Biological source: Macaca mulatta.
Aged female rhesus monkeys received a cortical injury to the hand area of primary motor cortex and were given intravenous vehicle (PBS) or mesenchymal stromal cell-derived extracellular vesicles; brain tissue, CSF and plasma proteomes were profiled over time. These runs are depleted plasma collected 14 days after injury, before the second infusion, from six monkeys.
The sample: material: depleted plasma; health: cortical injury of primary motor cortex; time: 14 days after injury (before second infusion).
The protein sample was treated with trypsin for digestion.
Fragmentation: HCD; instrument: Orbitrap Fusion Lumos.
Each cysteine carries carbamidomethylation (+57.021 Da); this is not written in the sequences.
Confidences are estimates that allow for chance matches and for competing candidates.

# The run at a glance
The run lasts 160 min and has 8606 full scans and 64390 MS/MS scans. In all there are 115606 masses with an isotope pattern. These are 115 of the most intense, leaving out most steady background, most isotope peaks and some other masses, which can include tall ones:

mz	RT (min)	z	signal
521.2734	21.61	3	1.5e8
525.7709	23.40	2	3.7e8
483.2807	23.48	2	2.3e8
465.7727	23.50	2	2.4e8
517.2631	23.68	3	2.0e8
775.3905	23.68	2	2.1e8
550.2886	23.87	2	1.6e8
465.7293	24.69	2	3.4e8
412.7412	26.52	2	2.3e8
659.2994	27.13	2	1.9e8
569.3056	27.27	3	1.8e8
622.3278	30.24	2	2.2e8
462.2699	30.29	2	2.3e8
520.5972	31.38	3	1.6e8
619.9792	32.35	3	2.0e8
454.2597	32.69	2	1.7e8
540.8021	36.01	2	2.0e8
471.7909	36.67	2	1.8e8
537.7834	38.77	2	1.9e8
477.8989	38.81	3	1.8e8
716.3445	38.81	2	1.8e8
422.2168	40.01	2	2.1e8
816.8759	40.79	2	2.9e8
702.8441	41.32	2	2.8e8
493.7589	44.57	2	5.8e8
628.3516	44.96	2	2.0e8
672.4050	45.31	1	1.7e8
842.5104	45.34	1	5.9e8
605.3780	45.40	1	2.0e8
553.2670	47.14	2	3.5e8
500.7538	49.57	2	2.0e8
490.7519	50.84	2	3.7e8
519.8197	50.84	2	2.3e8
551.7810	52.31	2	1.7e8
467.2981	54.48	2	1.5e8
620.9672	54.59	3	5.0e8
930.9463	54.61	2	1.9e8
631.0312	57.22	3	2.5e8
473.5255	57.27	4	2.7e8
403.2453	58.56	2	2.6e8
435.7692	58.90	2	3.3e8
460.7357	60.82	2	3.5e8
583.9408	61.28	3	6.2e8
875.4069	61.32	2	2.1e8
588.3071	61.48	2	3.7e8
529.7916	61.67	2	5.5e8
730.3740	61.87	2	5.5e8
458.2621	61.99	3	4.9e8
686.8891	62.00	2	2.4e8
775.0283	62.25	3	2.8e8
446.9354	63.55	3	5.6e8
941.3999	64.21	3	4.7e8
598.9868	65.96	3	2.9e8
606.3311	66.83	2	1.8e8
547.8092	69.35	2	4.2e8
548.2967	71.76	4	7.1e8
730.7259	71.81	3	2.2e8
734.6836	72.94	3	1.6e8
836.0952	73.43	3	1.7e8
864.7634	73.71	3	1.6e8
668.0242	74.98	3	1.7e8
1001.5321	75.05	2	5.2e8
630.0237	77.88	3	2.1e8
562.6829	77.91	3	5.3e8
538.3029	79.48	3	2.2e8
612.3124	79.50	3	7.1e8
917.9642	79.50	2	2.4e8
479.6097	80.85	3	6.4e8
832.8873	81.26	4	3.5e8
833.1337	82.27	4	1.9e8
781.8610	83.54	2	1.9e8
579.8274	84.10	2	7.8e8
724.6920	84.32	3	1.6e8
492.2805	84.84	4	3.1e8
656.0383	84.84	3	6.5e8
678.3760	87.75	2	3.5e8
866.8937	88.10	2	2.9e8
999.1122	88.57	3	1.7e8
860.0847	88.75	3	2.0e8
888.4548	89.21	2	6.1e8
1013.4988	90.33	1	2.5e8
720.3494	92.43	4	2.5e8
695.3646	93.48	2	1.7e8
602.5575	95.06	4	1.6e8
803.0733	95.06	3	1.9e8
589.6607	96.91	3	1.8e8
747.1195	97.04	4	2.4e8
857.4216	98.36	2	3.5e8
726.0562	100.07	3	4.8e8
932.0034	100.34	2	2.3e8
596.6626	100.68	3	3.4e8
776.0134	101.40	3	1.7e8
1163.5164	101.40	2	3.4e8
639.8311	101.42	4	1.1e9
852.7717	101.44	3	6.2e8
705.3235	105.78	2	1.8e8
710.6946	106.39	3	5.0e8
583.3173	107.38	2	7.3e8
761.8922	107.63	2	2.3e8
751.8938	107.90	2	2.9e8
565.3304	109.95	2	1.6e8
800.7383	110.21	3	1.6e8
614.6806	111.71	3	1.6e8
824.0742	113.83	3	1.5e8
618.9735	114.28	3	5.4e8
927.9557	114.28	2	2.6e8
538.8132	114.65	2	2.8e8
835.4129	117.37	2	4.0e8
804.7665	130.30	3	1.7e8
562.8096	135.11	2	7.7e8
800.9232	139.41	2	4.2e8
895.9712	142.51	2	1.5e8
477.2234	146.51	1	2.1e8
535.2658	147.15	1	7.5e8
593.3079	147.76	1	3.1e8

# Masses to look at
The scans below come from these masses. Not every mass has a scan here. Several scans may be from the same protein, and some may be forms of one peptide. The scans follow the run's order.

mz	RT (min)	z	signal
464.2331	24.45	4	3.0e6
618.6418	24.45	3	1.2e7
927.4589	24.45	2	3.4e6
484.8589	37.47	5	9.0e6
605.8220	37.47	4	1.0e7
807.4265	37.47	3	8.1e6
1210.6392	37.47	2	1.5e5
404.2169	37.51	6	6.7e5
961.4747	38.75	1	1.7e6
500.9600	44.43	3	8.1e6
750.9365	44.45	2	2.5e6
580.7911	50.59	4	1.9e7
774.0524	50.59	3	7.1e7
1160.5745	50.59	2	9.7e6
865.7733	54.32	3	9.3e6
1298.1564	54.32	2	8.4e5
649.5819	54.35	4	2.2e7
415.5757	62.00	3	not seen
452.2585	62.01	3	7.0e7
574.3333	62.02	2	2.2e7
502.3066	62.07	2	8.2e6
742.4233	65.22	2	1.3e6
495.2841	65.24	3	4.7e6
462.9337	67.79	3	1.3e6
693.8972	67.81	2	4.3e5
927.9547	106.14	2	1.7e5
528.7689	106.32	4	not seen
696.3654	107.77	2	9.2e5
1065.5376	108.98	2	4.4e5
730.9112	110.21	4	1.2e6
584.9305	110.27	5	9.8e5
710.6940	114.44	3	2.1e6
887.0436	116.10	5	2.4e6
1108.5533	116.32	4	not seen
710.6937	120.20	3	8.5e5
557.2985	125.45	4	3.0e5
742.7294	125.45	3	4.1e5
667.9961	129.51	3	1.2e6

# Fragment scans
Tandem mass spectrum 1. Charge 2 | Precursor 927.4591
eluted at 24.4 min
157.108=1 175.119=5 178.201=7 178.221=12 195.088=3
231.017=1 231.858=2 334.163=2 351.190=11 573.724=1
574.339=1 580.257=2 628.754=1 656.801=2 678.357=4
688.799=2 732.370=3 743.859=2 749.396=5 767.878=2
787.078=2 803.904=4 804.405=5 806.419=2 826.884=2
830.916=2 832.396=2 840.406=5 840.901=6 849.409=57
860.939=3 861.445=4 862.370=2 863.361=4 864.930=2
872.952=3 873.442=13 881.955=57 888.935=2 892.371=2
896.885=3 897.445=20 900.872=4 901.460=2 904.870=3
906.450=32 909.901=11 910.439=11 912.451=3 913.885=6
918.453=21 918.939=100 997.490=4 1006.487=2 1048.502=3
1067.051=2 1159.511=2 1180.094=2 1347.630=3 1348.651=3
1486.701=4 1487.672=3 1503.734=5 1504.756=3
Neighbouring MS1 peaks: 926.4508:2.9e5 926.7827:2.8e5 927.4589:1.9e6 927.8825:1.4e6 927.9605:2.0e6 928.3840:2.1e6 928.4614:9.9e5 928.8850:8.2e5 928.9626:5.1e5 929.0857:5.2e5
Peak identities:
  157.108 y1-H2O
  175.119 y1
  195.088 b2
  334.163 b3-NH3
  351.190 b3
  678.357 y6
  732.370 b6
  743.859 y12-NH3²⁺
  806.419 y7
  840.406 b14²⁺
  840.901 b14²⁺ 13C
  918.453 precursor-H2O²⁺
  918.939 precursor-NH3²⁺
  1048.502 b8
  1486.701 y12-NH3
  1503.734 y12
Ranking: {"GHRPFHCRQPGSVYR": "probable"}
From: Histidine-rich glycoprotein (EGK_11809, G7MJ28)

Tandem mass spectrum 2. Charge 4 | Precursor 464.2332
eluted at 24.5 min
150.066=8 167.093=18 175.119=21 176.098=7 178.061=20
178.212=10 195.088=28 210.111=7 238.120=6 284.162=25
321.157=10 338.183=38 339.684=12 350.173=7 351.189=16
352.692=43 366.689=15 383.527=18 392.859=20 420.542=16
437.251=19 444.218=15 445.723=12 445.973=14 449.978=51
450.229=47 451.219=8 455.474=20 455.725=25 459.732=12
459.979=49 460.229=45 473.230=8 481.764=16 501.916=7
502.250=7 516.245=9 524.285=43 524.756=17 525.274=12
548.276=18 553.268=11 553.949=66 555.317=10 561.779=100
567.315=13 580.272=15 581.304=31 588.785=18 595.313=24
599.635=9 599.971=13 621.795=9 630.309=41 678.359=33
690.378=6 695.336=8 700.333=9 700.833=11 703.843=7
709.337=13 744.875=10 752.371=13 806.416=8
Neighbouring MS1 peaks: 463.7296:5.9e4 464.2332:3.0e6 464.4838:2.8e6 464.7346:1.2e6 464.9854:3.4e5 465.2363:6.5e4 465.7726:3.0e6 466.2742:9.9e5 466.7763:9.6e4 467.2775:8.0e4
The same neutral mass as scan 1, in a different charge state and at about the same time. Shared peaks include that scan's b2, b3, y1, y6 and y7.
Peak identities:
  167.093 a2
  175.119 y1
  176.098 b3²⁺
  195.088 b2
  321.157 y2-NH3
  338.183 y2
  339.684 y6²⁺
  350.173 b8³⁺
  351.189 b3
  366.689 b6²⁺
  392.859 b9³⁺
  420.542 y10³⁺
  437.251 y3
  444.218 b11³⁺
  449.978 y14⁴⁺
  450.229 y14⁴⁺ 13C
  459.732 precursor-H2O⁴⁺
  459.979 precursor-NH3⁴⁺
  460.229 precursor-NH3⁴⁺ 13C
  473.230 b12³⁺
  481.764 y8²⁺
  501.916 y12³⁺
  502.250 y12³⁺ 13C
  516.245 b8-NH3²⁺
  524.285 y4
  524.756 b8²⁺
  553.268 y9-NH3²⁺
  553.949 y13³⁺
  561.779 y9²⁺
  567.315 a5
  580.272 b9-NH3²⁺
  581.304 y5
  588.785 b9²⁺
  595.313 b5
  599.635 y14³⁺
  599.971 y14³⁺ 13C
  621.795 y10-NH3²⁺
  630.309 y10²⁺
  678.359 y6
  695.336 y11-NH3²⁺
  700.333 b12-H2O²⁺
  700.833 b12-H2O²⁺ 13C
  703.843 y11²⁺
  709.337 b12²⁺
  752.371 y12²⁺
  806.416 y7
Ranking: {"GHRPFHCRQPGSVYR": "confident"}
From: Histidine-rich glycoprotein (EGK_11809, G7MJ28)

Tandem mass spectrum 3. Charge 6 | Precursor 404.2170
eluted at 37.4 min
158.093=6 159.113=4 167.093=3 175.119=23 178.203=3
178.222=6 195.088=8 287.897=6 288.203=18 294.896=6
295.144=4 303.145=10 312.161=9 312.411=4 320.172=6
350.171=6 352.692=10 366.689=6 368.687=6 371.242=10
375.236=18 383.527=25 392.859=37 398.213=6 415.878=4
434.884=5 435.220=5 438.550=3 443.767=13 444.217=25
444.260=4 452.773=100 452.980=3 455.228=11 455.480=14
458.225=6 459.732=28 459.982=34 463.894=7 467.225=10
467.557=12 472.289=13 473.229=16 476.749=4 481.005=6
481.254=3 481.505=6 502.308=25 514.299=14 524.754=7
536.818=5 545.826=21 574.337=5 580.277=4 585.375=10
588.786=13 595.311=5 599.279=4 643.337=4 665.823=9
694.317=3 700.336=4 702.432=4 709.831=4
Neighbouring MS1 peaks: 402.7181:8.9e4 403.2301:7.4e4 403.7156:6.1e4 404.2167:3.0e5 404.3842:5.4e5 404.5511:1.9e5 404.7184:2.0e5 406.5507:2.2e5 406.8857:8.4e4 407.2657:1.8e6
Against scan 2, this peptide measures about 566.35 Da heavier. The peaks in common include that scan's b6²⁺, b8²⁺, b8³⁺, b9²⁺, b9³⁺, b11³⁺, b12³⁺ and y1.
Peak identities:
  158.093 y1-NH3
  167.093 a2
  175.119 y1
  195.088 b2
  288.203 y2
  320.172 int YR
  350.171 b8³⁺
  366.689 b6²⁺
  371.242 y6²⁺
  375.236 y3
  392.859 b9³⁺
  443.767 y7-H2O²⁺
  444.217 b11³⁺
  444.260 y7-NH3²⁺
  452.773 y7²⁺
  472.289 y4
  473.229 b12³⁺
  502.308 y8²⁺
  524.754 b8²⁺
  536.818 y9-H2O²⁺
  545.826 y9²⁺
  574.337 y10²⁺
  580.277 b9-NH3²⁺
  585.375 y5
  588.786 b9²⁺
  595.311 b5
  665.823 b11²⁺
  700.336 b12-H2O²⁺
Ranking: {"GHRPFHCRQPGSVYRLPSLR": "confident"}
From: Histidine-rich glycoprotein (EGK_11809, G7MJ28)

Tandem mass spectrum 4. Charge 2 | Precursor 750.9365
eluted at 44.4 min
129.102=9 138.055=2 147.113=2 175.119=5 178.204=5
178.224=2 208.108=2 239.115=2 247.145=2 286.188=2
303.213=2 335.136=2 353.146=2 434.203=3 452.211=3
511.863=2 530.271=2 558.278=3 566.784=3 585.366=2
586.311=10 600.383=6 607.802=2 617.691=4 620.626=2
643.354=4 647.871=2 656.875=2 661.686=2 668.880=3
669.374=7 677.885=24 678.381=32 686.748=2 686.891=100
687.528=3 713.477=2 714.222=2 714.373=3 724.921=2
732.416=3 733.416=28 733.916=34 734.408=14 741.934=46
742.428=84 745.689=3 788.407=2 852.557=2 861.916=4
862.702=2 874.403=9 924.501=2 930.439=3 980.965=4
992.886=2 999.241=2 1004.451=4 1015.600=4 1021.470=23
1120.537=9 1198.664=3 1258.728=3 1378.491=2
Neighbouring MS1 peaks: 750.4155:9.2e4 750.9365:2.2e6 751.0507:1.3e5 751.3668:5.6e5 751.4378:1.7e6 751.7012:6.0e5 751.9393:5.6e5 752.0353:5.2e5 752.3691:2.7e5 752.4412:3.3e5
Peak identities:
  129.102 y1-H2O
  147.113 y1
  208.108 b2-H2O
  286.188 y2-NH3
  303.213 y2
  353.146 b4-NH3
  452.211 b5-NH3
  600.383 y5
  668.880 b12-H2O²⁺
  669.374 b12-NH3²⁺
  677.885 b12²⁺
  678.381 b12²⁺ 13C
  713.477 y6
  741.934 precursor-H2O²⁺
  742.428 precursor-NH3²⁺
  788.407 b7
  852.557 y7-NH3
  1015.600 y8-NH3
  1198.664 b11
  1258.728 y11-NH3
Ranking: {"QPGSVYRLPSLRK": "probable"}
From: Histidine-rich glycoprotein (EGK_11809, G7MJ28)
Another precursor seems to contribute: KYTHLSCNKVFCQPWQR/3 at m/z 751.37, with y1 175.119, b4 530.271, y4 586.311, b5 643.354, y5 714.373, y6 874.403, y7 1021.470, y8 1120.537

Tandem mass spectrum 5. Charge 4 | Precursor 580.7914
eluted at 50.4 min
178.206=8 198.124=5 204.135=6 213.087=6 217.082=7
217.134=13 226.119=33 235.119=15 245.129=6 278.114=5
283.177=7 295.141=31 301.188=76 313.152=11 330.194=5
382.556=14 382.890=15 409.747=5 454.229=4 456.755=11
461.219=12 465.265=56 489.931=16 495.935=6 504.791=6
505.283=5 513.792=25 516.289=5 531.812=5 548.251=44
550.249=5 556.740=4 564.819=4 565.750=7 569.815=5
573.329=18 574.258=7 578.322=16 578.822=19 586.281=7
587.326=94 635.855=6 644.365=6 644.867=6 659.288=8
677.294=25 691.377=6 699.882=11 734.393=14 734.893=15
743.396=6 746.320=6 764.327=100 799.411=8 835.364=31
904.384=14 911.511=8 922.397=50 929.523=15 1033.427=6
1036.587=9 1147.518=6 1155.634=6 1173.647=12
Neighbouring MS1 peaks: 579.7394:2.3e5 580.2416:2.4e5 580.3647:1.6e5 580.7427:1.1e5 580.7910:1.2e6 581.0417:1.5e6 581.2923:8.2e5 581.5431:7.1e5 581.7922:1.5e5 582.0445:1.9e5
Peak identities:
  198.124 int QP-CO
  204.135 y2
  213.087 int PD
  217.082 int SE
  217.134 int PF-CO
  226.119 int QP
  235.119 b2
  245.129 int PF
  283.177 y3-H2O
  295.141 int PQS-H2O
  301.188 y3
  313.152 int PQS
  330.194 b3-H2O
  454.229 int PDIQ
  456.755 b8-NH3²⁺
  461.219 y4
  465.265 b8²⁺
  495.935 b13³⁺
  504.791 b9-H2O²⁺
  505.283 b9-NH3²⁺
  513.792 b9²⁺
  548.251 y5
  565.750 y11-NH3²⁺
  574.258 y11²⁺
  578.322 b10-H2O²⁺
  578.822 b10-H2O²⁺ 13C
  587.326 b10²⁺
  635.855 b11²⁺
  659.288 y6-H2O
  677.294 y6
  699.882 b12²⁺
  734.393 b13-H2O²⁺
  734.893 b13-H2O²⁺ 13C
  743.396 b13²⁺
  746.320 y7-H2O
  764.327 y7
  835.364 y8
  904.384 y9-H2O
  911.511 b8-H2O
  922.397 y9
  929.523 b8
  1033.427 y10-NH3
  1147.518 y11
  1155.634 b10-H2O
  1173.647 b10
Ranking: {"HPLKPDIQPFPQSASESCPGK": "confident"}
From: Histidine-rich glycoprotein (EGK_11809, G7MJ28)

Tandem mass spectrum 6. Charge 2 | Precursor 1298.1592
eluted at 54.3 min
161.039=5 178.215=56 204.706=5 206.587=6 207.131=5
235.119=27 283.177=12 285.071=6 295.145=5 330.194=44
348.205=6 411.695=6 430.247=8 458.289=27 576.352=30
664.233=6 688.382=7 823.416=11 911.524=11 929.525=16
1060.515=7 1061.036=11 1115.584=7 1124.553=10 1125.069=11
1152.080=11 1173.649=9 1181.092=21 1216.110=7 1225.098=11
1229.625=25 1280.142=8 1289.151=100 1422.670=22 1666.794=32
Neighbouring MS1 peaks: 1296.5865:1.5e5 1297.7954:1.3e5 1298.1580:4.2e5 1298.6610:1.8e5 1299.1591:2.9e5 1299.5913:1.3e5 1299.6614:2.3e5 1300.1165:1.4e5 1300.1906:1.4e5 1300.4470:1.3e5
Relative to scan 5, the neutral mass is about 275.17 Da heavier. The peaks in common include scan 5's b2, b8 and b10. Moved by the same mass: that scan's y3 to 576.352 (y5 here), y5 to 823.416 (y7 here), y11 to 1422.670 (y13 here).
Peak identities:
  235.119 b2
  283.177 int PGK
  330.194 b3-H2O
  348.205 b3
  430.247 int PGKF
  458.289 b4-H2O
  576.352 y5
  688.382 b6
  823.416 y7
  911.524 b8-H2O
  929.525 b8
  1060.515 y19²⁺
  1124.553 y20²⁺
  1173.649 b10
  1181.092 y21²⁺
  1216.110 b22-H2O²⁺
  1225.098 b22²⁺
  1229.625 y22²⁺
  1289.151 precursor-H2O²⁺
  1422.670 y13
  1666.794 y15
Ranking: {"HPLKPDIQPFPQSASESCPGKFK": "probable"}
From: Histidine-rich glycoprotein (EGK_11809, G7MJ28)

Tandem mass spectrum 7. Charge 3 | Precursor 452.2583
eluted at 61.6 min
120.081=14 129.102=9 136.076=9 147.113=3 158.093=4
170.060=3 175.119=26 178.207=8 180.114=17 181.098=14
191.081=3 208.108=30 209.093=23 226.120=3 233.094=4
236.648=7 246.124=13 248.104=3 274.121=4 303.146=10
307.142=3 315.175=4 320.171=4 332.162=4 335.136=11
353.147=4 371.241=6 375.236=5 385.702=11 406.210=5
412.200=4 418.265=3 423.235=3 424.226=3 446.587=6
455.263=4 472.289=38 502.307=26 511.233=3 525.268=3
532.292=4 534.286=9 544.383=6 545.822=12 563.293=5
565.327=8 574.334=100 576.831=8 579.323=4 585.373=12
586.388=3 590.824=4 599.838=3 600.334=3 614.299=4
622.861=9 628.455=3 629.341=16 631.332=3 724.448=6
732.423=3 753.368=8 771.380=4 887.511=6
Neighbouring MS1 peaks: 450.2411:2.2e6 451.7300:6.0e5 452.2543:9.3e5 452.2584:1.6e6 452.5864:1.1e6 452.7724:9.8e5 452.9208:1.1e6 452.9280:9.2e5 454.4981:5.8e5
Peak identities: none
Ranking: no confident match

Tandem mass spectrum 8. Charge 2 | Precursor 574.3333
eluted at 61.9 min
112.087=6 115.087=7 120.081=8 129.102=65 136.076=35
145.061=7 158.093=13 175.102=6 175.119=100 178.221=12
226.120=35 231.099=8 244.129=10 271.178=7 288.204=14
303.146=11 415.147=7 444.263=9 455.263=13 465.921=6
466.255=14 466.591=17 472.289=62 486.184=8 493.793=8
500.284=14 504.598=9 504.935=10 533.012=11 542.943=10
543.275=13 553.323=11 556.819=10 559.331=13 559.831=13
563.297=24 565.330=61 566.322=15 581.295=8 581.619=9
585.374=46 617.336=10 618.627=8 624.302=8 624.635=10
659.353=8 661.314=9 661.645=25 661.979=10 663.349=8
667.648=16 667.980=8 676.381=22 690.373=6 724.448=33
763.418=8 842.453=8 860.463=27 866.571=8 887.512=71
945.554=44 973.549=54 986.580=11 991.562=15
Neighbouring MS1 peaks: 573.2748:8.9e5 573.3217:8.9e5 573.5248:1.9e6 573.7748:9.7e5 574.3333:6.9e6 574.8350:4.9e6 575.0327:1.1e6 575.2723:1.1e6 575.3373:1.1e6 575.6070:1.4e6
Relative to scan 3, the neutral mass is about 1272.61 Da lighter. Shared peaks include that scan's y1, y2, y4 and y5.
Peak identities:
  112.087 imm(R-NH3)
  136.076 imm(Y)
  145.061 b2
  158.093 y1-NH3
  175.119 y1
  226.120 b3-H2O
  244.129 b3
  271.178 y2-NH3
  288.204 y2
  444.263 y7-NH3²⁺
  455.263 y4-NH3
  472.289 y4
  493.793 y8-NH3²⁺
  563.297 b5
  565.330 precursor-H2O²⁺
  585.374 y5
  659.353 b6-NH3
  676.381 b6
  724.448 y6-NH3
  842.453 b8-H2O
  860.463 b8
  887.512 y7-NH3
  945.554 a9
  973.549 b9
  986.580 y8-NH3
Ranking: {"GSVYRLPSLR": "confident"}
From: Histidine-rich glycoprotein (EGK_11809, G7MJ28)

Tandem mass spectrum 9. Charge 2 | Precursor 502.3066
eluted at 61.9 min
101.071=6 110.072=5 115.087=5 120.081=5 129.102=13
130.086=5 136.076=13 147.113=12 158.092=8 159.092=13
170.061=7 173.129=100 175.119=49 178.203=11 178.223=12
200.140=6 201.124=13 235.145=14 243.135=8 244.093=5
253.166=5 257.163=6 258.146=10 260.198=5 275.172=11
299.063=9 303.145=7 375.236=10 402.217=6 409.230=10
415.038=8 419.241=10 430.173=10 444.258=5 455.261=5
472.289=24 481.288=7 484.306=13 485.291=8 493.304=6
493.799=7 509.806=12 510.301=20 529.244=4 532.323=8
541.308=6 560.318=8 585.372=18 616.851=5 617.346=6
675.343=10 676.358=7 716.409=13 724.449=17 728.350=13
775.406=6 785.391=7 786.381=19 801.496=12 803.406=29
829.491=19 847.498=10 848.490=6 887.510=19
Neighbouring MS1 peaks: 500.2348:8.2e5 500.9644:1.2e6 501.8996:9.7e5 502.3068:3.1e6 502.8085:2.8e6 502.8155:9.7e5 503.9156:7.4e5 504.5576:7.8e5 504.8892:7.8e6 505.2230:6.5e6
Against scan 8, the neutral mass is about 144.05 Da lighter. Recurring here: that scan's y1, y4 and y5. Moved by the same mass: scan 8's b5 to 419.241 (b3 here), b6 to 532.323 (b4 here), b8 to 716.409 (b6 here), b9 to 829.491 (b7 here).
Peak identities:
  136.076 imm(Y)
  158.092 y1-NH3
  175.119 y1
  235.145 a2
  375.236 y3
  402.217 b3-NH3
  419.241 b3
  444.258 y7-NH3²⁺
  455.261 y4-NH3
  472.289 y4
  493.304 precursor-H2O²⁺
  493.799 precursor-NH3²⁺
  532.323 b4
  585.372 y5
  716.409 b6
  724.449 y6-NH3
  801.496 a7
  829.491 b7
  887.510 y7-NH3
Ranking: {"VYRLPSLR": "confident"}
From: Histidine-rich glycoprotein (EGK_11809, G7MJ28)

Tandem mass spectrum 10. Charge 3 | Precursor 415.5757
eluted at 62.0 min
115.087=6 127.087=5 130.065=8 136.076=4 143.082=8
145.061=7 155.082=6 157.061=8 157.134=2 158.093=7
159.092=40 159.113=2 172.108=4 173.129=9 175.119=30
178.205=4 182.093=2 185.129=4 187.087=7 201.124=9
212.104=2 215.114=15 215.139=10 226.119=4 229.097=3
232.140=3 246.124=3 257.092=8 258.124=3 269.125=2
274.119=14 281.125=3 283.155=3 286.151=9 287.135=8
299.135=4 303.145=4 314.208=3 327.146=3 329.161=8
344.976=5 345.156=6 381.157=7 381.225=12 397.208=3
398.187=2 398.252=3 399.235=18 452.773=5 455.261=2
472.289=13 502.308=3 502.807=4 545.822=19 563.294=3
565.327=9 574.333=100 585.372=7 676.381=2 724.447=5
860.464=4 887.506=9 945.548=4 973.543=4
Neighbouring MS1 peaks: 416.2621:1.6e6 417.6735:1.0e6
Against scan 8, the neutral mass is about 97.05 Da heavier. Shared peaks include scan 8's y1, y4 and y5.
Peak identities:
  127.087 a2
  136.076 imm(Y)
  145.061 int GS
  155.082 b2
  158.093 y1-NH3
  173.129 int SL-CO
  175.119 y1
  201.124 int SL
  452.773 y7²⁺
  455.261 y4-NH3
  472.289 y4
  502.308 y8²⁺
  502.807 y8²⁺ 13C
  545.822 y9²⁺
  565.327 y10-H2O²⁺
  574.333 y10²⁺
  585.372 y5
  724.447 y6-NH3
  887.506 y7-NH3
Ranking: {"PGSVYRLPSLR": "confident"}
From: Histidine-rich glycoprotein (EGK_11809, G7MJ28)

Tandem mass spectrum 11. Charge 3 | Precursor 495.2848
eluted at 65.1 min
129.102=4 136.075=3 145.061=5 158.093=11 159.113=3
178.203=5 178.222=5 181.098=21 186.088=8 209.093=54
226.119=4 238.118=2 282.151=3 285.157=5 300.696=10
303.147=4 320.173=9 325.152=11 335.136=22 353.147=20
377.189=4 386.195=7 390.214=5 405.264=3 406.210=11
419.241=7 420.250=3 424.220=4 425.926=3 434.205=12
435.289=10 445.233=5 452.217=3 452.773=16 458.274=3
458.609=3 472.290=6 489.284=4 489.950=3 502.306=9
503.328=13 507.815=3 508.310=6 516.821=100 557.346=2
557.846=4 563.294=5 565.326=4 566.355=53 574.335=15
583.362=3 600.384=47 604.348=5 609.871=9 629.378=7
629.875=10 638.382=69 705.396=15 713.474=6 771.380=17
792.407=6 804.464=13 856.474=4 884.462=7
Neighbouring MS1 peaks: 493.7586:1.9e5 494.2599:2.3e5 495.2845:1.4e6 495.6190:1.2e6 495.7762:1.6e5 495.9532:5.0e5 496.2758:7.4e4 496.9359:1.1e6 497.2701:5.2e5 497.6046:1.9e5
Compared with scan 4, this peptide measures about 17.03 Da lighter. Shared peaks include scan 4's y5 and y6. Moved by the same mass: that scan's b7 to 771.380.
Peak identities:
  129.102 y1-H2O
  136.075 imm(Y)
  145.061 int GS
  181.098 a2
  209.093 b2
  238.118 a3
  300.696 y5²⁺
  320.173 int YR
  325.152 a4
  335.136 b4-H2O
  353.147 b4
  377.189 b7-H2O²⁺
  386.195 b7²⁺
  419.241 int VYR
  424.220 a5
  425.926 y11³⁺
  434.205 b5-H2O
  435.289 y7²⁺
  452.217 b5
  458.274 y12³⁺
  458.609 y12³⁺ 13C
  489.284 precursor-H2O³⁺
  503.328 y4
  507.815 y8-H2O²⁺
  508.310 y8-NH3²⁺
  516.821 y8²⁺
  557.346 y9-H2O²⁺
  557.846 y9-NH3²⁺
  566.355 y9²⁺
  583.362 y5-NH3
  600.384 y5
  609.871 y10²⁺
  629.378 y11-H2O²⁺
  629.875 y11-H2O²⁺ 13C
  638.382 y11²⁺
  713.474 y6
  771.380 b7
  856.474 a8
  884.462 b8
Ranking: {"[Gln->pyro-Glu]-QPGSVYRLPSLRK": "confident"}
From: Histidine-rich glycoprotein (EGK_11809, G7MJ28)
Another precursor seems to contribute: NAVTTLWGK/2 at m/z 495.27, with b2 186.088, b3 285.157, y3 390.214, y5 604.348, y6 705.396, y7 804.464

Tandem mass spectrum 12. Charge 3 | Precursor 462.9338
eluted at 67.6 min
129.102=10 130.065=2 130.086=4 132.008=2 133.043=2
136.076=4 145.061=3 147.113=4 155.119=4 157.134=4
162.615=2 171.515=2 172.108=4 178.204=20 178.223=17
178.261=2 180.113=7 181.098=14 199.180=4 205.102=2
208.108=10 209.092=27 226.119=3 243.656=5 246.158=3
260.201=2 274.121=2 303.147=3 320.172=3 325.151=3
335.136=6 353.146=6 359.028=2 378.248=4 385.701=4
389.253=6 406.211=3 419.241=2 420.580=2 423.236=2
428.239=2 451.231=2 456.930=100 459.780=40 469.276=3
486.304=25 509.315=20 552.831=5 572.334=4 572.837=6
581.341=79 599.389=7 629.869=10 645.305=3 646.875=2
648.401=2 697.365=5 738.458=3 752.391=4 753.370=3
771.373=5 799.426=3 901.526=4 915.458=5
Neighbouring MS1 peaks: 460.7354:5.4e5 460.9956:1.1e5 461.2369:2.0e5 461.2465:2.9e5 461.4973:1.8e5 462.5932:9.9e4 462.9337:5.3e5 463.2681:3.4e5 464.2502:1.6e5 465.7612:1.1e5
Peak identities:
  136.076 imm(Y)
  145.061 int GS
  172.108 y1-NH3
  208.108 b2-H2O
  209.092 b2-NH3
  226.119 b2
  243.656 y4²⁺
  320.172 int YR
  353.146 b4-NH3
  378.248 y6²⁺
  385.701 b7-H2O²⁺
  389.253 y3
  419.241 int VYR
  451.231 b5-H2O
  456.930 precursor-H2O³⁺
  459.780 y7²⁺
  469.276 y4-NH3
  486.304 y4
  509.315 y8²⁺
  552.831 y9²⁺
  572.334 y10-H2O²⁺
  581.341 y10²⁺
  599.389 y5
  629.869 y11²⁺
  738.458 y6-NH3
  771.373 b7-NH3
  901.526 y7-NH3
Ranking: {"QPGSVYRLPSLR[Methyl]": "probable"}
From: Histidine-rich glycoprotein (EGK_11809, G7MJ28)

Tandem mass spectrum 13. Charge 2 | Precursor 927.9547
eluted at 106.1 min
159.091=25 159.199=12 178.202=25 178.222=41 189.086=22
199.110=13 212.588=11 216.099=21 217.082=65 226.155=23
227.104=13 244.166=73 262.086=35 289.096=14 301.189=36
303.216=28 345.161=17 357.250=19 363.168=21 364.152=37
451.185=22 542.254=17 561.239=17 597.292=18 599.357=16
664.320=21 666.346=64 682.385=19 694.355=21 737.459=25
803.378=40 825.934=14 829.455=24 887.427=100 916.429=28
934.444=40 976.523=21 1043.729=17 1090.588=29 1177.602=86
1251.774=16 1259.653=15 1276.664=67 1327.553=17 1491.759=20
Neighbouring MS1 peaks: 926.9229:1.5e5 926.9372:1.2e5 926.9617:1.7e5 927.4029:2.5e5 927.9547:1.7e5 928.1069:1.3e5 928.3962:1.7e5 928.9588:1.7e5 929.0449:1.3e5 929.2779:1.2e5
Peak identities:
  189.086 a2
  216.099 int SQ
  217.082 b2
  226.155 y2-H2O
  244.166 y2
  357.250 y3
  363.168 int FSQ
  364.152 b3
  451.185 b4
  561.239 b5-H2O
  682.385 y6
  694.355 y12-NH3²⁺
  829.455 y7
  976.523 y8
  1090.588 y9
  1177.602 y10
  1259.653 y11-NH3
  1276.664 y11
  1491.759 y13
Ranking: {"SEFSQVSNFFTHSLPK": "confident"}
From: Histidine-rich glycoprotein (EGK_11809, G7MJ28)

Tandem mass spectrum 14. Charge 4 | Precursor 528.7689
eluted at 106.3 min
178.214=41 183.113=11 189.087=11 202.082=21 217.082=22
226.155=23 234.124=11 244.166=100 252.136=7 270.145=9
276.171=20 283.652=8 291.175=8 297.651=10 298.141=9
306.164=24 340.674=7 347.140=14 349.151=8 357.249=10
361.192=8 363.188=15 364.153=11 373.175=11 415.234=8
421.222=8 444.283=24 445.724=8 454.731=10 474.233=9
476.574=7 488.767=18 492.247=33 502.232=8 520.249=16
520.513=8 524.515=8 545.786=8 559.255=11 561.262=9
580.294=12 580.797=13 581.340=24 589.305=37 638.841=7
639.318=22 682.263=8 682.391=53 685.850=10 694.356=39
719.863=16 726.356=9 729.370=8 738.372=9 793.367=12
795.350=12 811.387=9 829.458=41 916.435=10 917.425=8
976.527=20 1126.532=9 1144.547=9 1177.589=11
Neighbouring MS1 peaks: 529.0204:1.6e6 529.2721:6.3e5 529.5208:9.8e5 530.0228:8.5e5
Against scan 13, this peptide measures about 257.15 Da heavier. Shared peaks include that scan's y2, y3, y6, y7 and y8.
Peak identities:
  189.087 int SE-CO
  202.082 int SN
  217.082 int SE
  226.155 y2-H2O
  244.166 y2
  276.171 b2
  291.175 y5²⁺
  349.151 int SNF
  357.249 y3
  364.153 int SEF
  415.234 y7²⁺
  444.283 y4
  474.233 b4-H2O
  488.767 y8²⁺
  492.247 b4
  524.515 precursor-NH3⁴⁺
  545.786 y9²⁺
  580.294 y10-H2O²⁺
  580.797 y10-NH3²⁺
  581.340 y5
  589.305 y10²⁺
  638.841 y11²⁺
  639.318 b5
  682.391 y6
  694.356 y12-NH3²⁺
  829.458 y7
  976.527 y8
Ranking: {"FKSEFS[Dehydrated]QVSNFFTHSLPK": "likely"}
From: Histidine-rich glycoprotein (EGK_11809, G7MJ28), if the peptide is right

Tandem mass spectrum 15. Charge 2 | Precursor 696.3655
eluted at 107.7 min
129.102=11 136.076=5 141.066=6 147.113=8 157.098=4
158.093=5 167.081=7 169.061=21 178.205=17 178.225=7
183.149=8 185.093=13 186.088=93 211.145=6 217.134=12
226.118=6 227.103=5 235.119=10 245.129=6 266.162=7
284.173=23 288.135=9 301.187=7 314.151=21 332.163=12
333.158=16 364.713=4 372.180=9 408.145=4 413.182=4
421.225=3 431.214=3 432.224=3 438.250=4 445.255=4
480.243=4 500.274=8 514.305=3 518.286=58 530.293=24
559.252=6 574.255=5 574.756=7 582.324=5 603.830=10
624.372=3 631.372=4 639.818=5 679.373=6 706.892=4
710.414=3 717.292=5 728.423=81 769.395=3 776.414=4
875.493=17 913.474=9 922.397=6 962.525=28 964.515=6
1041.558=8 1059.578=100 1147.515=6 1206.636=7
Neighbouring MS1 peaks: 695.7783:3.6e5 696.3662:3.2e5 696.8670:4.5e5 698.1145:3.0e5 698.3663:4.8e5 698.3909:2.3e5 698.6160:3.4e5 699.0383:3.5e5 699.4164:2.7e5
Peak identities:
  129.102 y1-H2O
  147.113 y1
  157.098 int PS-CO
  158.093 a2
  167.081 int PS-H2O
  169.061 b2-NH3
  183.149 int PL-CO
  185.093 int PS
  186.088 b2
  211.145 int PL
  217.134 int FP-CO
  235.119 int PH
  245.129 int FP
  266.162 y2-H2O
  284.173 y2
  314.151 int FPS-H2O
  332.163 int FPS
  333.158 b3
  364.713 y6²⁺
  372.180 int PHH
  413.182 b4-NH3
  438.250 y7²⁺
  445.255 int PLPH
  500.274 y4-H2O
  518.286 y4
  530.293 y9²⁺
  603.830 y10²⁺
  631.372 y5
  728.423 y6
  875.493 y7
  962.525 y8
  1041.558 y9-H2O
  1059.578 y9
  1206.636 y10
Ranking: {"ANFPSFPLPHHK": "confident"}
From: Histidine-rich glycoprotein (EGK_11809, G7MJ28)

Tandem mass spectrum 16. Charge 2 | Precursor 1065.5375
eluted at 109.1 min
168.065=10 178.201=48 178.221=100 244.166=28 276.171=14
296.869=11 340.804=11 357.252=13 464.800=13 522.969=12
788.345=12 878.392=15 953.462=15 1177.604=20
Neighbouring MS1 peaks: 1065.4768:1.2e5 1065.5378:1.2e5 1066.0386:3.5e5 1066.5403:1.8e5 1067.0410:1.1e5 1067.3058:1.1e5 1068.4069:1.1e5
Relative to scan 13, the neutral mass is about 275.17 Da heavier. Shared peaks include that scan's y2, y3 and y10.
Peak identities:
  244.166 y2
  276.171 b2
  357.252 y3
  1177.604 y10
Ranking: {"FKSEFSQVSNFFTHSLPK": "possible"}
From: Histidine-rich glycoprotein (EGK_11809, G7MJ28), if the peptide is right

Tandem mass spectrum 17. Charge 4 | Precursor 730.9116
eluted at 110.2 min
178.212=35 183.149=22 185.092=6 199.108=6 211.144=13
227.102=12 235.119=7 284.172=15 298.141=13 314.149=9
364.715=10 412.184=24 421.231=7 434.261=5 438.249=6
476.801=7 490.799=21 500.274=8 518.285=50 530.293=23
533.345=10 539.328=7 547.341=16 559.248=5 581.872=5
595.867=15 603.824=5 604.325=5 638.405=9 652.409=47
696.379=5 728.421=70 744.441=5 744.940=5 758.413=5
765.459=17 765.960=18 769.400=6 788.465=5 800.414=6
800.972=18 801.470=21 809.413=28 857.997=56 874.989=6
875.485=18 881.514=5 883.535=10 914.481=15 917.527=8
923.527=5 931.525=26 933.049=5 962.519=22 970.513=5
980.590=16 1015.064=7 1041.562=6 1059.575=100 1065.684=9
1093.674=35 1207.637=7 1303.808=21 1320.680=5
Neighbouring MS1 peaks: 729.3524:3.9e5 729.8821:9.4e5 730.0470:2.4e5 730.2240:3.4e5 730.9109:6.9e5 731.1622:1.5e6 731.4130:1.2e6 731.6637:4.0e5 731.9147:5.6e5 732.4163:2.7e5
Relative to scan 15, this peptide measures about 1528.90 Da heavier. Shared peaks include that scan's y6, y6²⁺, y7, y7²⁺, y8, y9, y9²⁺ and y10²⁺.
Peak identities:
  183.149 a2
  185.092 int PS
  199.108 int PE-CO
  211.144 b2
  227.102 int PE
  235.119 int PH
  284.172 y2
  298.141 int PEA
  364.715 y6²⁺
  412.184 int PEAN
  421.231 y3
  438.249 y7²⁺
  490.799 b9²⁺
  500.274 y4-H2O
  518.285 y4
  530.293 y9²⁺
  547.341 b10²⁺
  559.248 int PEANF
  595.867 b11²⁺
  603.824 y10²⁺
  604.325 y10²⁺ 13C
  652.409 b12²⁺
  728.421 y6
  765.459 b14²⁺
  765.960 b14²⁺ 13C
  800.414 y14-H2O²⁺
  800.972 b15²⁺
  801.470 b15²⁺ 13C
  809.413 y14²⁺
  857.997 b16²⁺
  875.485 y7
  881.514 b8
  914.481 y16²⁺
  931.525 b17²⁺
  962.519 y8
  980.590 b9
  1015.064 b19-NH3²⁺
  1041.562 y9-H2O
  1059.575 y9
  1065.684 a10
  1093.674 b10
  1303.808 b12
  1320.680 y11
Ranking: {"LPSLRKGEVLPLPEANFPSFPLPHHK": "confident"}
From: Histidine-rich glycoprotein (EGK_11809, G7MJ28)

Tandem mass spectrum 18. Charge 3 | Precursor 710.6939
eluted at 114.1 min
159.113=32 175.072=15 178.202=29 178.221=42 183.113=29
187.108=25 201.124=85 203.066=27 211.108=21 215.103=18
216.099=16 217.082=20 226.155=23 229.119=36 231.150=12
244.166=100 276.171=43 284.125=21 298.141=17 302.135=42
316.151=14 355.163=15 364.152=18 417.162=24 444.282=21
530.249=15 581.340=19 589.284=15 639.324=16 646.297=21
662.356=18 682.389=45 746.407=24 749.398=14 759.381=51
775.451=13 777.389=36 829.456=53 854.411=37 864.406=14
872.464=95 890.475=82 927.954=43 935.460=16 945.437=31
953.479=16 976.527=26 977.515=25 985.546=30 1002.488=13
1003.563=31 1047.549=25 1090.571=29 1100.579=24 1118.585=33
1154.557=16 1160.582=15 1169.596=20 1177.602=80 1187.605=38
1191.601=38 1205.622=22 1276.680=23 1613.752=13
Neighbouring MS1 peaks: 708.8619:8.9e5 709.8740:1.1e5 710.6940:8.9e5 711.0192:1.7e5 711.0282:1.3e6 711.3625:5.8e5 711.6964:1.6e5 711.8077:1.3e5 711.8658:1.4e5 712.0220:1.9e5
Against scan 13, this peptide measures about 275.17 Da heavier. The peaks in common include that scan's y2, y6, y7, y8, y9, y10 and y11. Shifted by that mass: that scan's b3 to 639.324 (b5 here).
Peak identities:
  226.155 y2-H2O
  244.166 y2
  276.171 b2
  355.163 b6-NH3²⁺
  364.152 int SEF
  444.282 y4
  581.340 y5
  639.324 b5
  682.389 y6
  829.456 y7
  854.411 b7
  927.954 y16²⁺
  935.460 b8-H2O
  953.479 b8
  976.527 y8
  1090.571 y9
  1154.557 b10
  1160.582 y10-NH3
  1177.602 y10
  1276.680 y11
Ranking: {"FKSEFSQVSNFFTHSLPK": "confident"}
From: Histidine-rich glycoprotein (EGK_11809, G7MJ28)

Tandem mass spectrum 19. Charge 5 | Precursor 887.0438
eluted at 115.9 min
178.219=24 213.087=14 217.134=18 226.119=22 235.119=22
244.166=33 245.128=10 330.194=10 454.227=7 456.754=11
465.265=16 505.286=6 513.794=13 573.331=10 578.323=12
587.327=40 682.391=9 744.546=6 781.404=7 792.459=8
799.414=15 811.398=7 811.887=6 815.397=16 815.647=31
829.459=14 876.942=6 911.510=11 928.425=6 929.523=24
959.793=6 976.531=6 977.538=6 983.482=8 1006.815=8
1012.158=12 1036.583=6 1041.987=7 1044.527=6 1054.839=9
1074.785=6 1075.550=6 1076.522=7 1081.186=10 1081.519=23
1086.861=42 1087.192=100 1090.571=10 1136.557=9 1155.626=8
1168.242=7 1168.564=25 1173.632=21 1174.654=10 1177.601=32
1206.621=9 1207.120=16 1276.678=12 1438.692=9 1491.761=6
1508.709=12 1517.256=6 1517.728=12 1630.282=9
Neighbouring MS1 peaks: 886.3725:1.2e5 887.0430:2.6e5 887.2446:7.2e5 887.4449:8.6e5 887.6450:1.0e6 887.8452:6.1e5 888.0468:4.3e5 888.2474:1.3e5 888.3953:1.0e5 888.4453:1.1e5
Relative to scan 5, the neutral mass is about 2111.05 Da heavier. The peaks in common include that scan's b2, b8, b8²⁺, b9²⁺ and b10²⁺.
Peak identities:
  213.087 int PD
  217.134 int PF-CO
  226.119 int QP
  235.119 b2
  244.166 y2
  245.128 int PF
  330.194 b3-H2O
  456.754 b8-NH3²⁺
  465.265 b8²⁺
  513.794 b9²⁺
  578.323 b10-H2O²⁺
  587.327 b10²⁺
  682.391 y6
  811.398 y14-NH3²⁺
  829.459 y7
  911.510 b8-H2O
  929.523 b8
  976.531 y8
  977.538 y8 13C
  983.482 y17-NH3²⁺
  1086.861 y29³⁺
  1087.192 y29³⁺ 13C
  1090.571 y9
  1155.626 b10-H2O
  1168.242 y31³⁺
  1177.601 y10
  1206.621 y21²⁺
  1207.120 y21²⁺ 13C
  1276.678 y11
  1491.761 y13
  1508.709 y27-NH3²⁺
Ranking: {"HPLKPDIQPFPQSASESCPGKFKSEFSQVSNFFTHSLPK": "probable"}
From: Histidine-rich glycoprotein (EGK_11809, G7MJ28)

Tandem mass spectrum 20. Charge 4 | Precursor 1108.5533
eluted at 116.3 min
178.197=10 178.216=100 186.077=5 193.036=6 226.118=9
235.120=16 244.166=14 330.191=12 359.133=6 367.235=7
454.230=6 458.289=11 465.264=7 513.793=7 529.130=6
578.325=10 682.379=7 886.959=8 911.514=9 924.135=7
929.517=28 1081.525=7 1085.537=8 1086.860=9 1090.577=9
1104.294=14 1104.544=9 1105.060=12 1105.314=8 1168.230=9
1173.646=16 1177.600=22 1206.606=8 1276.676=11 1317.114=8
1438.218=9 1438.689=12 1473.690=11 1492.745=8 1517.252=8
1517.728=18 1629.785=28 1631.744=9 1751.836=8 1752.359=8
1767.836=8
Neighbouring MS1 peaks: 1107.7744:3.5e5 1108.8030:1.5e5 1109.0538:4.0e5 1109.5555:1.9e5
Same neutral mass as scan 19, at another charge and at about the same time. Recurring here: that scan's y2, y6, y9, y10, y11, y21²⁺, y29³⁺ and y31³⁺.
Peak identities:
  226.118 int QP
  235.120 b2
  244.166 y2
  330.191 b3-H2O
  454.230 int PDIQ
  458.289 b4-H2O
  465.264 b8²⁺
  513.793 b9²⁺
  578.325 b10-H2O²⁺
  682.379 y6
  886.959 b16²⁺
  911.514 b8-H2O
  929.517 b8
  1085.537 b29³⁺
  1086.860 y29³⁺
  1090.577 y9
  1104.294 precursor-NH3⁴⁺
  1104.544 precursor-NH3⁴⁺ 13C
  1168.230 y31³⁺
  1173.646 b10
  1177.600 y10
  1206.606 y21²⁺
  1276.676 y11
  1438.218 y25²⁺
  1473.690 y26²⁺
  1517.252 y27²⁺
  1629.785 y29²⁺
  1751.836 y31²⁺
Ranking: {"HPLKPDIQPFPQSASESCPGKFKSEFSQVSNFFTHSLPK": "probable"}
From: Histidine-rich glycoprotein (EGK_11809, G7MJ28)

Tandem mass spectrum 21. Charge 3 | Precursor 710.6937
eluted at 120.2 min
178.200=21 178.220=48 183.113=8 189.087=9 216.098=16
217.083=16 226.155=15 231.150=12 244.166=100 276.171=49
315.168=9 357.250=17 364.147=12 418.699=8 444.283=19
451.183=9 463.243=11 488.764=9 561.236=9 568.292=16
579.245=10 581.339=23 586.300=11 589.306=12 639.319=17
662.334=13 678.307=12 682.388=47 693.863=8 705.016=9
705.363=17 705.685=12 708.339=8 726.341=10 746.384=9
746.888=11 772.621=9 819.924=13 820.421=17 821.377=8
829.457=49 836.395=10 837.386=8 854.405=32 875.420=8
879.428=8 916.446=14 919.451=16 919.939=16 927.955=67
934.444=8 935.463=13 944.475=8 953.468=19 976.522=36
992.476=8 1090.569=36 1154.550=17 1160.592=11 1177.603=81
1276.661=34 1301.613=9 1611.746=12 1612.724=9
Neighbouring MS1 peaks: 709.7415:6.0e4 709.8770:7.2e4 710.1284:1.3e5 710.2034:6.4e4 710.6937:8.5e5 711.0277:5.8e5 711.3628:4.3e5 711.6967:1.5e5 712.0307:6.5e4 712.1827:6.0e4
Same precursor as scan 18, but 6 min later. The peaks in common include that scan's y5, y6, y7, y8, y9, y10, y11 and y16²⁺.
Peak identities:
  189.087 int SE-CO
  216.098 int SQ
  217.083 int SE
  226.155 y2-H2O
  244.166 y2
  276.171 b2
  315.168 int SQV
  357.250 y3
  418.699 b7-H2O²⁺
  444.283 y4
  451.183 int SEFS
  488.764 y8²⁺
  581.339 y5
  589.306 y10²⁺
  639.319 b5
  682.388 y6
  693.863 y12-H2O²⁺
  705.016 precursor-NH3³⁺
  708.339 b6-H2O
  726.341 b6
  746.384 y13²⁺
  746.888 y13²⁺ 13C
  819.924 y14²⁺
  820.421 y14²⁺ 13C
  829.457 y7
  836.395 b7-H2O
  837.386 b7-NH3
  854.405 b7
  875.420 y15-H2O²⁺
  919.451 y16-NH3²⁺
  927.955 y16²⁺
  935.463 b8-H2O
  953.468 b8
  976.522 y8
  992.476 b17²⁺
  1090.569 y9
  1154.550 b10
  1160.592 y10-NH3
  1177.603 y10
  1276.661 y11
  1301.613 b11
Ranking: {"FKSEFSQVSNFFTHSLPK": "confident"}
From: Histidine-rich glycoprotein (EGK_11809, G7MJ28)

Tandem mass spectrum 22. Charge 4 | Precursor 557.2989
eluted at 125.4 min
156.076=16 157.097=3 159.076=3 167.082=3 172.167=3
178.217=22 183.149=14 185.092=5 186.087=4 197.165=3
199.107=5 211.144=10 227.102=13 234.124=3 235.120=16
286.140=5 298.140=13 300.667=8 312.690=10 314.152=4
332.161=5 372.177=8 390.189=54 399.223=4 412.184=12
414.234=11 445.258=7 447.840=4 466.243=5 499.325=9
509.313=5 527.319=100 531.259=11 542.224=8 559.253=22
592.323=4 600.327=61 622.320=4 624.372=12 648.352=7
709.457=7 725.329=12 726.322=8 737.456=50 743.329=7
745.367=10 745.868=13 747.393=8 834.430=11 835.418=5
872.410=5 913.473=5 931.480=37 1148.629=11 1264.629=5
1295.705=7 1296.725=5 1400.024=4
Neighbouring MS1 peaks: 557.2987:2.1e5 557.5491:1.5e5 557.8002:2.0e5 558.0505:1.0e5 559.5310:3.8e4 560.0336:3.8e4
Peak identities:
  156.076 y1
  157.097 int PS-CO
  167.082 int PS-H2O
  183.149 int LP-CO
  185.092 int PS
  186.087 int AN
  199.107 b4-NH3²⁺
  211.144 int LP
  227.102 int PE
  235.120 int PH
  286.140 int GEV
  298.140 b3-NH3
  300.667 y5²⁺
  312.690 b6²⁺
  314.152 int FPS-H2O
  332.161 int FPS
  372.177 y3-H2O
  390.189 y3
  399.223 int GEVL
  412.184 int PEAN
  414.234 b4
  445.258 int PLPH
  466.243 y8²⁺
  499.325 a5
  509.313 b5-H2O
  527.319 b5
  559.253 int PEANF
  600.327 y5
  622.320 int PLPEAN
  624.372 b6
  648.352 b12²⁺
  709.457 a7
  737.456 b7
  745.367 y13²⁺
  745.868 y13²⁺ 13C
  747.393 y6
  834.430 y7
  913.473 y8-H2O
  931.480 y8
  1148.629 b11
  1295.705 b12
Ranking: {"KGEVLPLPEANFPSFPLPHH": "confident"}
From: Histidine-rich glycoprotein (EGK_11809, G7MJ28)

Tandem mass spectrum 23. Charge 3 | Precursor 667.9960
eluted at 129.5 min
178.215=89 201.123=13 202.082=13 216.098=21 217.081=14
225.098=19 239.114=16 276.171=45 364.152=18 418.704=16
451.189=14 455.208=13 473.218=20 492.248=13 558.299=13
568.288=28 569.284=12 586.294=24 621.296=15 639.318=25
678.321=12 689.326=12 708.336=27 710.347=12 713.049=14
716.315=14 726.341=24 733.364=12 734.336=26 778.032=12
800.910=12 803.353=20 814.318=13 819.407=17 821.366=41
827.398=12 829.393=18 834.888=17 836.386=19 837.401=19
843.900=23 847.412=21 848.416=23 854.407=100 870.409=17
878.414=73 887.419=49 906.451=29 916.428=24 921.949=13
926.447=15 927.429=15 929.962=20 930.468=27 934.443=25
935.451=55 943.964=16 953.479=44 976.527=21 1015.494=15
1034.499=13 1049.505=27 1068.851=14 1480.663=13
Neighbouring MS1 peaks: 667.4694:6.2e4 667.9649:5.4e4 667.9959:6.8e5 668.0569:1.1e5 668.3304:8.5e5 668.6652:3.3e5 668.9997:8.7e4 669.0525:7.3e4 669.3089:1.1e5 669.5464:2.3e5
Compared with scan 21, the neutral mass is about 128.09 Da lighter. Recurring here: scan 21's b2, b5, b6, b7 and b8. Shifted by that mass: scan 21's y8 to 848.416 (y7 here), y10 to 1049.505 (y9 here).
Peak identities:
  201.123 int SL
  202.082 int SN
  216.098 int SQ
  217.081 int SE
  225.098 int HS
  239.114 int TH
  276.171 b2
  364.152 int SEF
  418.704 b7-H2O²⁺
  473.218 y8-NH3²⁺
  492.248 b4
  621.296 b5-H2O
  639.318 b5
  708.336 b6-H2O
  726.341 b6
  834.888 b14-H2O²⁺
  836.386 b7-H2O
  843.900 b14²⁺
  848.416 y7
  854.407 b7
  878.414 b15-H2O²⁺
  887.419 b15²⁺
  935.451 b8-H2O
  943.964 b16²⁺
  953.479 b8
  1049.505 y9
Ranking: {"FKSEFSQVSNFFTHSLP": "confident"}
From: Histidine-rich glycoprotein (EGK_11809, G7MJ28)

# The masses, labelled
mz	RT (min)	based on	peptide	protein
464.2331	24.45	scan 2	GHRPFHCRQPGSVYR	Histidine-rich glycoprotein (G7MJ28)
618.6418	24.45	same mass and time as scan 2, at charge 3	GHRPFHCRQPGSVYR	Histidine-rich glycoprotein (G7MJ28)
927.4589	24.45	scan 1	GHRPFHCRQPGSVYR	Histidine-rich glycoprotein (G7MJ28)
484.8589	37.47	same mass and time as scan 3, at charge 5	GHRPFHCRQPGSVYRLPSLR	Histidine-rich glycoprotein (G7MJ28)
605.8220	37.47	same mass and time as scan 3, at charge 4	GHRPFHCRQPGSVYRLPSLR	Histidine-rich glycoprotein (G7MJ28)
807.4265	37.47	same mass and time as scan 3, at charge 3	GHRPFHCRQPGSVYRLPSLR	Histidine-rich glycoprotein (G7MJ28)
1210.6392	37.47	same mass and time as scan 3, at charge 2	GHRPFHCRQPGSVYRLPSLR	Histidine-rich glycoprotein (G7MJ28)
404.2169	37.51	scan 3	GHRPFHCRQPGSVYRLPSLR	Histidine-rich glycoprotein (G7MJ28)
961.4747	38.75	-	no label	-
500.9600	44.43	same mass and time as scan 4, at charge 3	QPGSVYRLPSLRK	Histidine-rich glycoprotein (G7MJ28)
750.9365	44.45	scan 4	QPGSVYRLPSLRK	Histidine-rich glycoprotein (G7MJ28)
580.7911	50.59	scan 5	HPLKPDIQPFPQSASESCPGK	Histidine-rich glycoprotein (G7MJ28)
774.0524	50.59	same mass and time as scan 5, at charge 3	HPLKPDIQPFPQSASESCPGK	Histidine-rich glycoprotein (G7MJ28)
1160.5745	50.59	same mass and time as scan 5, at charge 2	HPLKPDIQPFPQSASESCPGK	Histidine-rich glycoprotein (G7MJ28)
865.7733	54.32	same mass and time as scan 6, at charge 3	HPLKPDIQPFPQSASESCPGKFK	Histidine-rich glycoprotein (G7MJ28)
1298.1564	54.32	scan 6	HPLKPDIQPFPQSASESCPGKFK	Histidine-rich glycoprotein (G7MJ28)
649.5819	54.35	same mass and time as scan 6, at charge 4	HPLKPDIQPFPQSASESCPGKFK	Histidine-rich glycoprotein (G7MJ28)
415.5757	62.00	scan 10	PGSVYRLPSLR	Histidine-rich glycoprotein (G7MJ28)
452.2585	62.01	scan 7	no label	-
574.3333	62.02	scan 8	GSVYRLPSLR	Histidine-rich glycoprotein (G7MJ28)
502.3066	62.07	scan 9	VYRLPSLR	Histidine-rich glycoprotein (G7MJ28)
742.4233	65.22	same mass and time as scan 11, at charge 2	[Gln->pyro-Glu]-QPGSVYRLPSLRK	Histidine-rich glycoprotein (G7MJ28)
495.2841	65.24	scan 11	[Gln->pyro-Glu]-QPGSVYRLPSLRK	Histidine-rich glycoprotein (G7MJ28)
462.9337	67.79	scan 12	QPGSVYRLPSLR[Methyl]	Histidine-rich glycoprotein (G7MJ28)
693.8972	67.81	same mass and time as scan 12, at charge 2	QPGSVYRLPSLR[Methyl]	Histidine-rich glycoprotein (G7MJ28)
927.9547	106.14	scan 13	SEFSQVSNFFTHSLPK	Histidine-rich glycoprotein (G7MJ28)
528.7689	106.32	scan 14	FKSEFS[Dehydrated]QVSNFFTHSLPK (uncertain)	Histidine-rich glycoprotein (G7MJ28), if the peptide is right
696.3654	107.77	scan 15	ANFPSFPLPHHK	Histidine-rich glycoprotein (G7MJ28)
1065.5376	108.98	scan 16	FKSEFSQVSNFFTHSLPK (uncertain)	Histidine-rich glycoprotein (G7MJ28), if the peptide is right
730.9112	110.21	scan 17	LPSLRKGEVLPLPEANFPSFPLPHHK	Histidine-rich glycoprotein (G7MJ28)
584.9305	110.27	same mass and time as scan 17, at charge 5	LPSLRKGEVLPLPEANFPSFPLPHHK	Histidine-rich glycoprotein (G7MJ28)
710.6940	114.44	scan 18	FKSEFSQVSNFFTHSLPK	Histidine-rich glycoprotein (G7MJ28)
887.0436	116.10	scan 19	HPLKPDIQPFPQSASESCPGKFKSEFSQVSNFFTHSLPK	Histidine-rich glycoprotein (G7MJ28)
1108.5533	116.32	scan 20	HPLKPDIQPFPQSASESCPGKFKSEFSQVSNFFTHSLPK	Histidine-rich glycoprotein (G7MJ28)
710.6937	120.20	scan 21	FKSEFSQVSNFFTHSLPK	Histidine-rich glycoprotein (G7MJ28)
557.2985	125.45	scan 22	KGEVLPLPEANFPSFPLPHH	Histidine-rich glycoprotein (G7MJ28)
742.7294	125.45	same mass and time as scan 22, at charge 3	KGEVLPLPEANFPSFPLPHH	Histidine-rich glycoprotein (G7MJ28)
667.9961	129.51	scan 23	FKSEFSQVSNFFTHSLP	Histidine-rich glycoprotein (G7MJ28)

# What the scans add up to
- Scans 1, 2, 3, 4, 5, 6, 8, 9, 10, 11, 12, 13, 15, 17, 18, 19, 20, 21, 22 and 23: 16 peptides of Histidine-rich glycoprotein (EGK_11809, G7MJ28). These scans cover residues 441-520 of its 520 residues. Scans 14 and 16 may belong here too.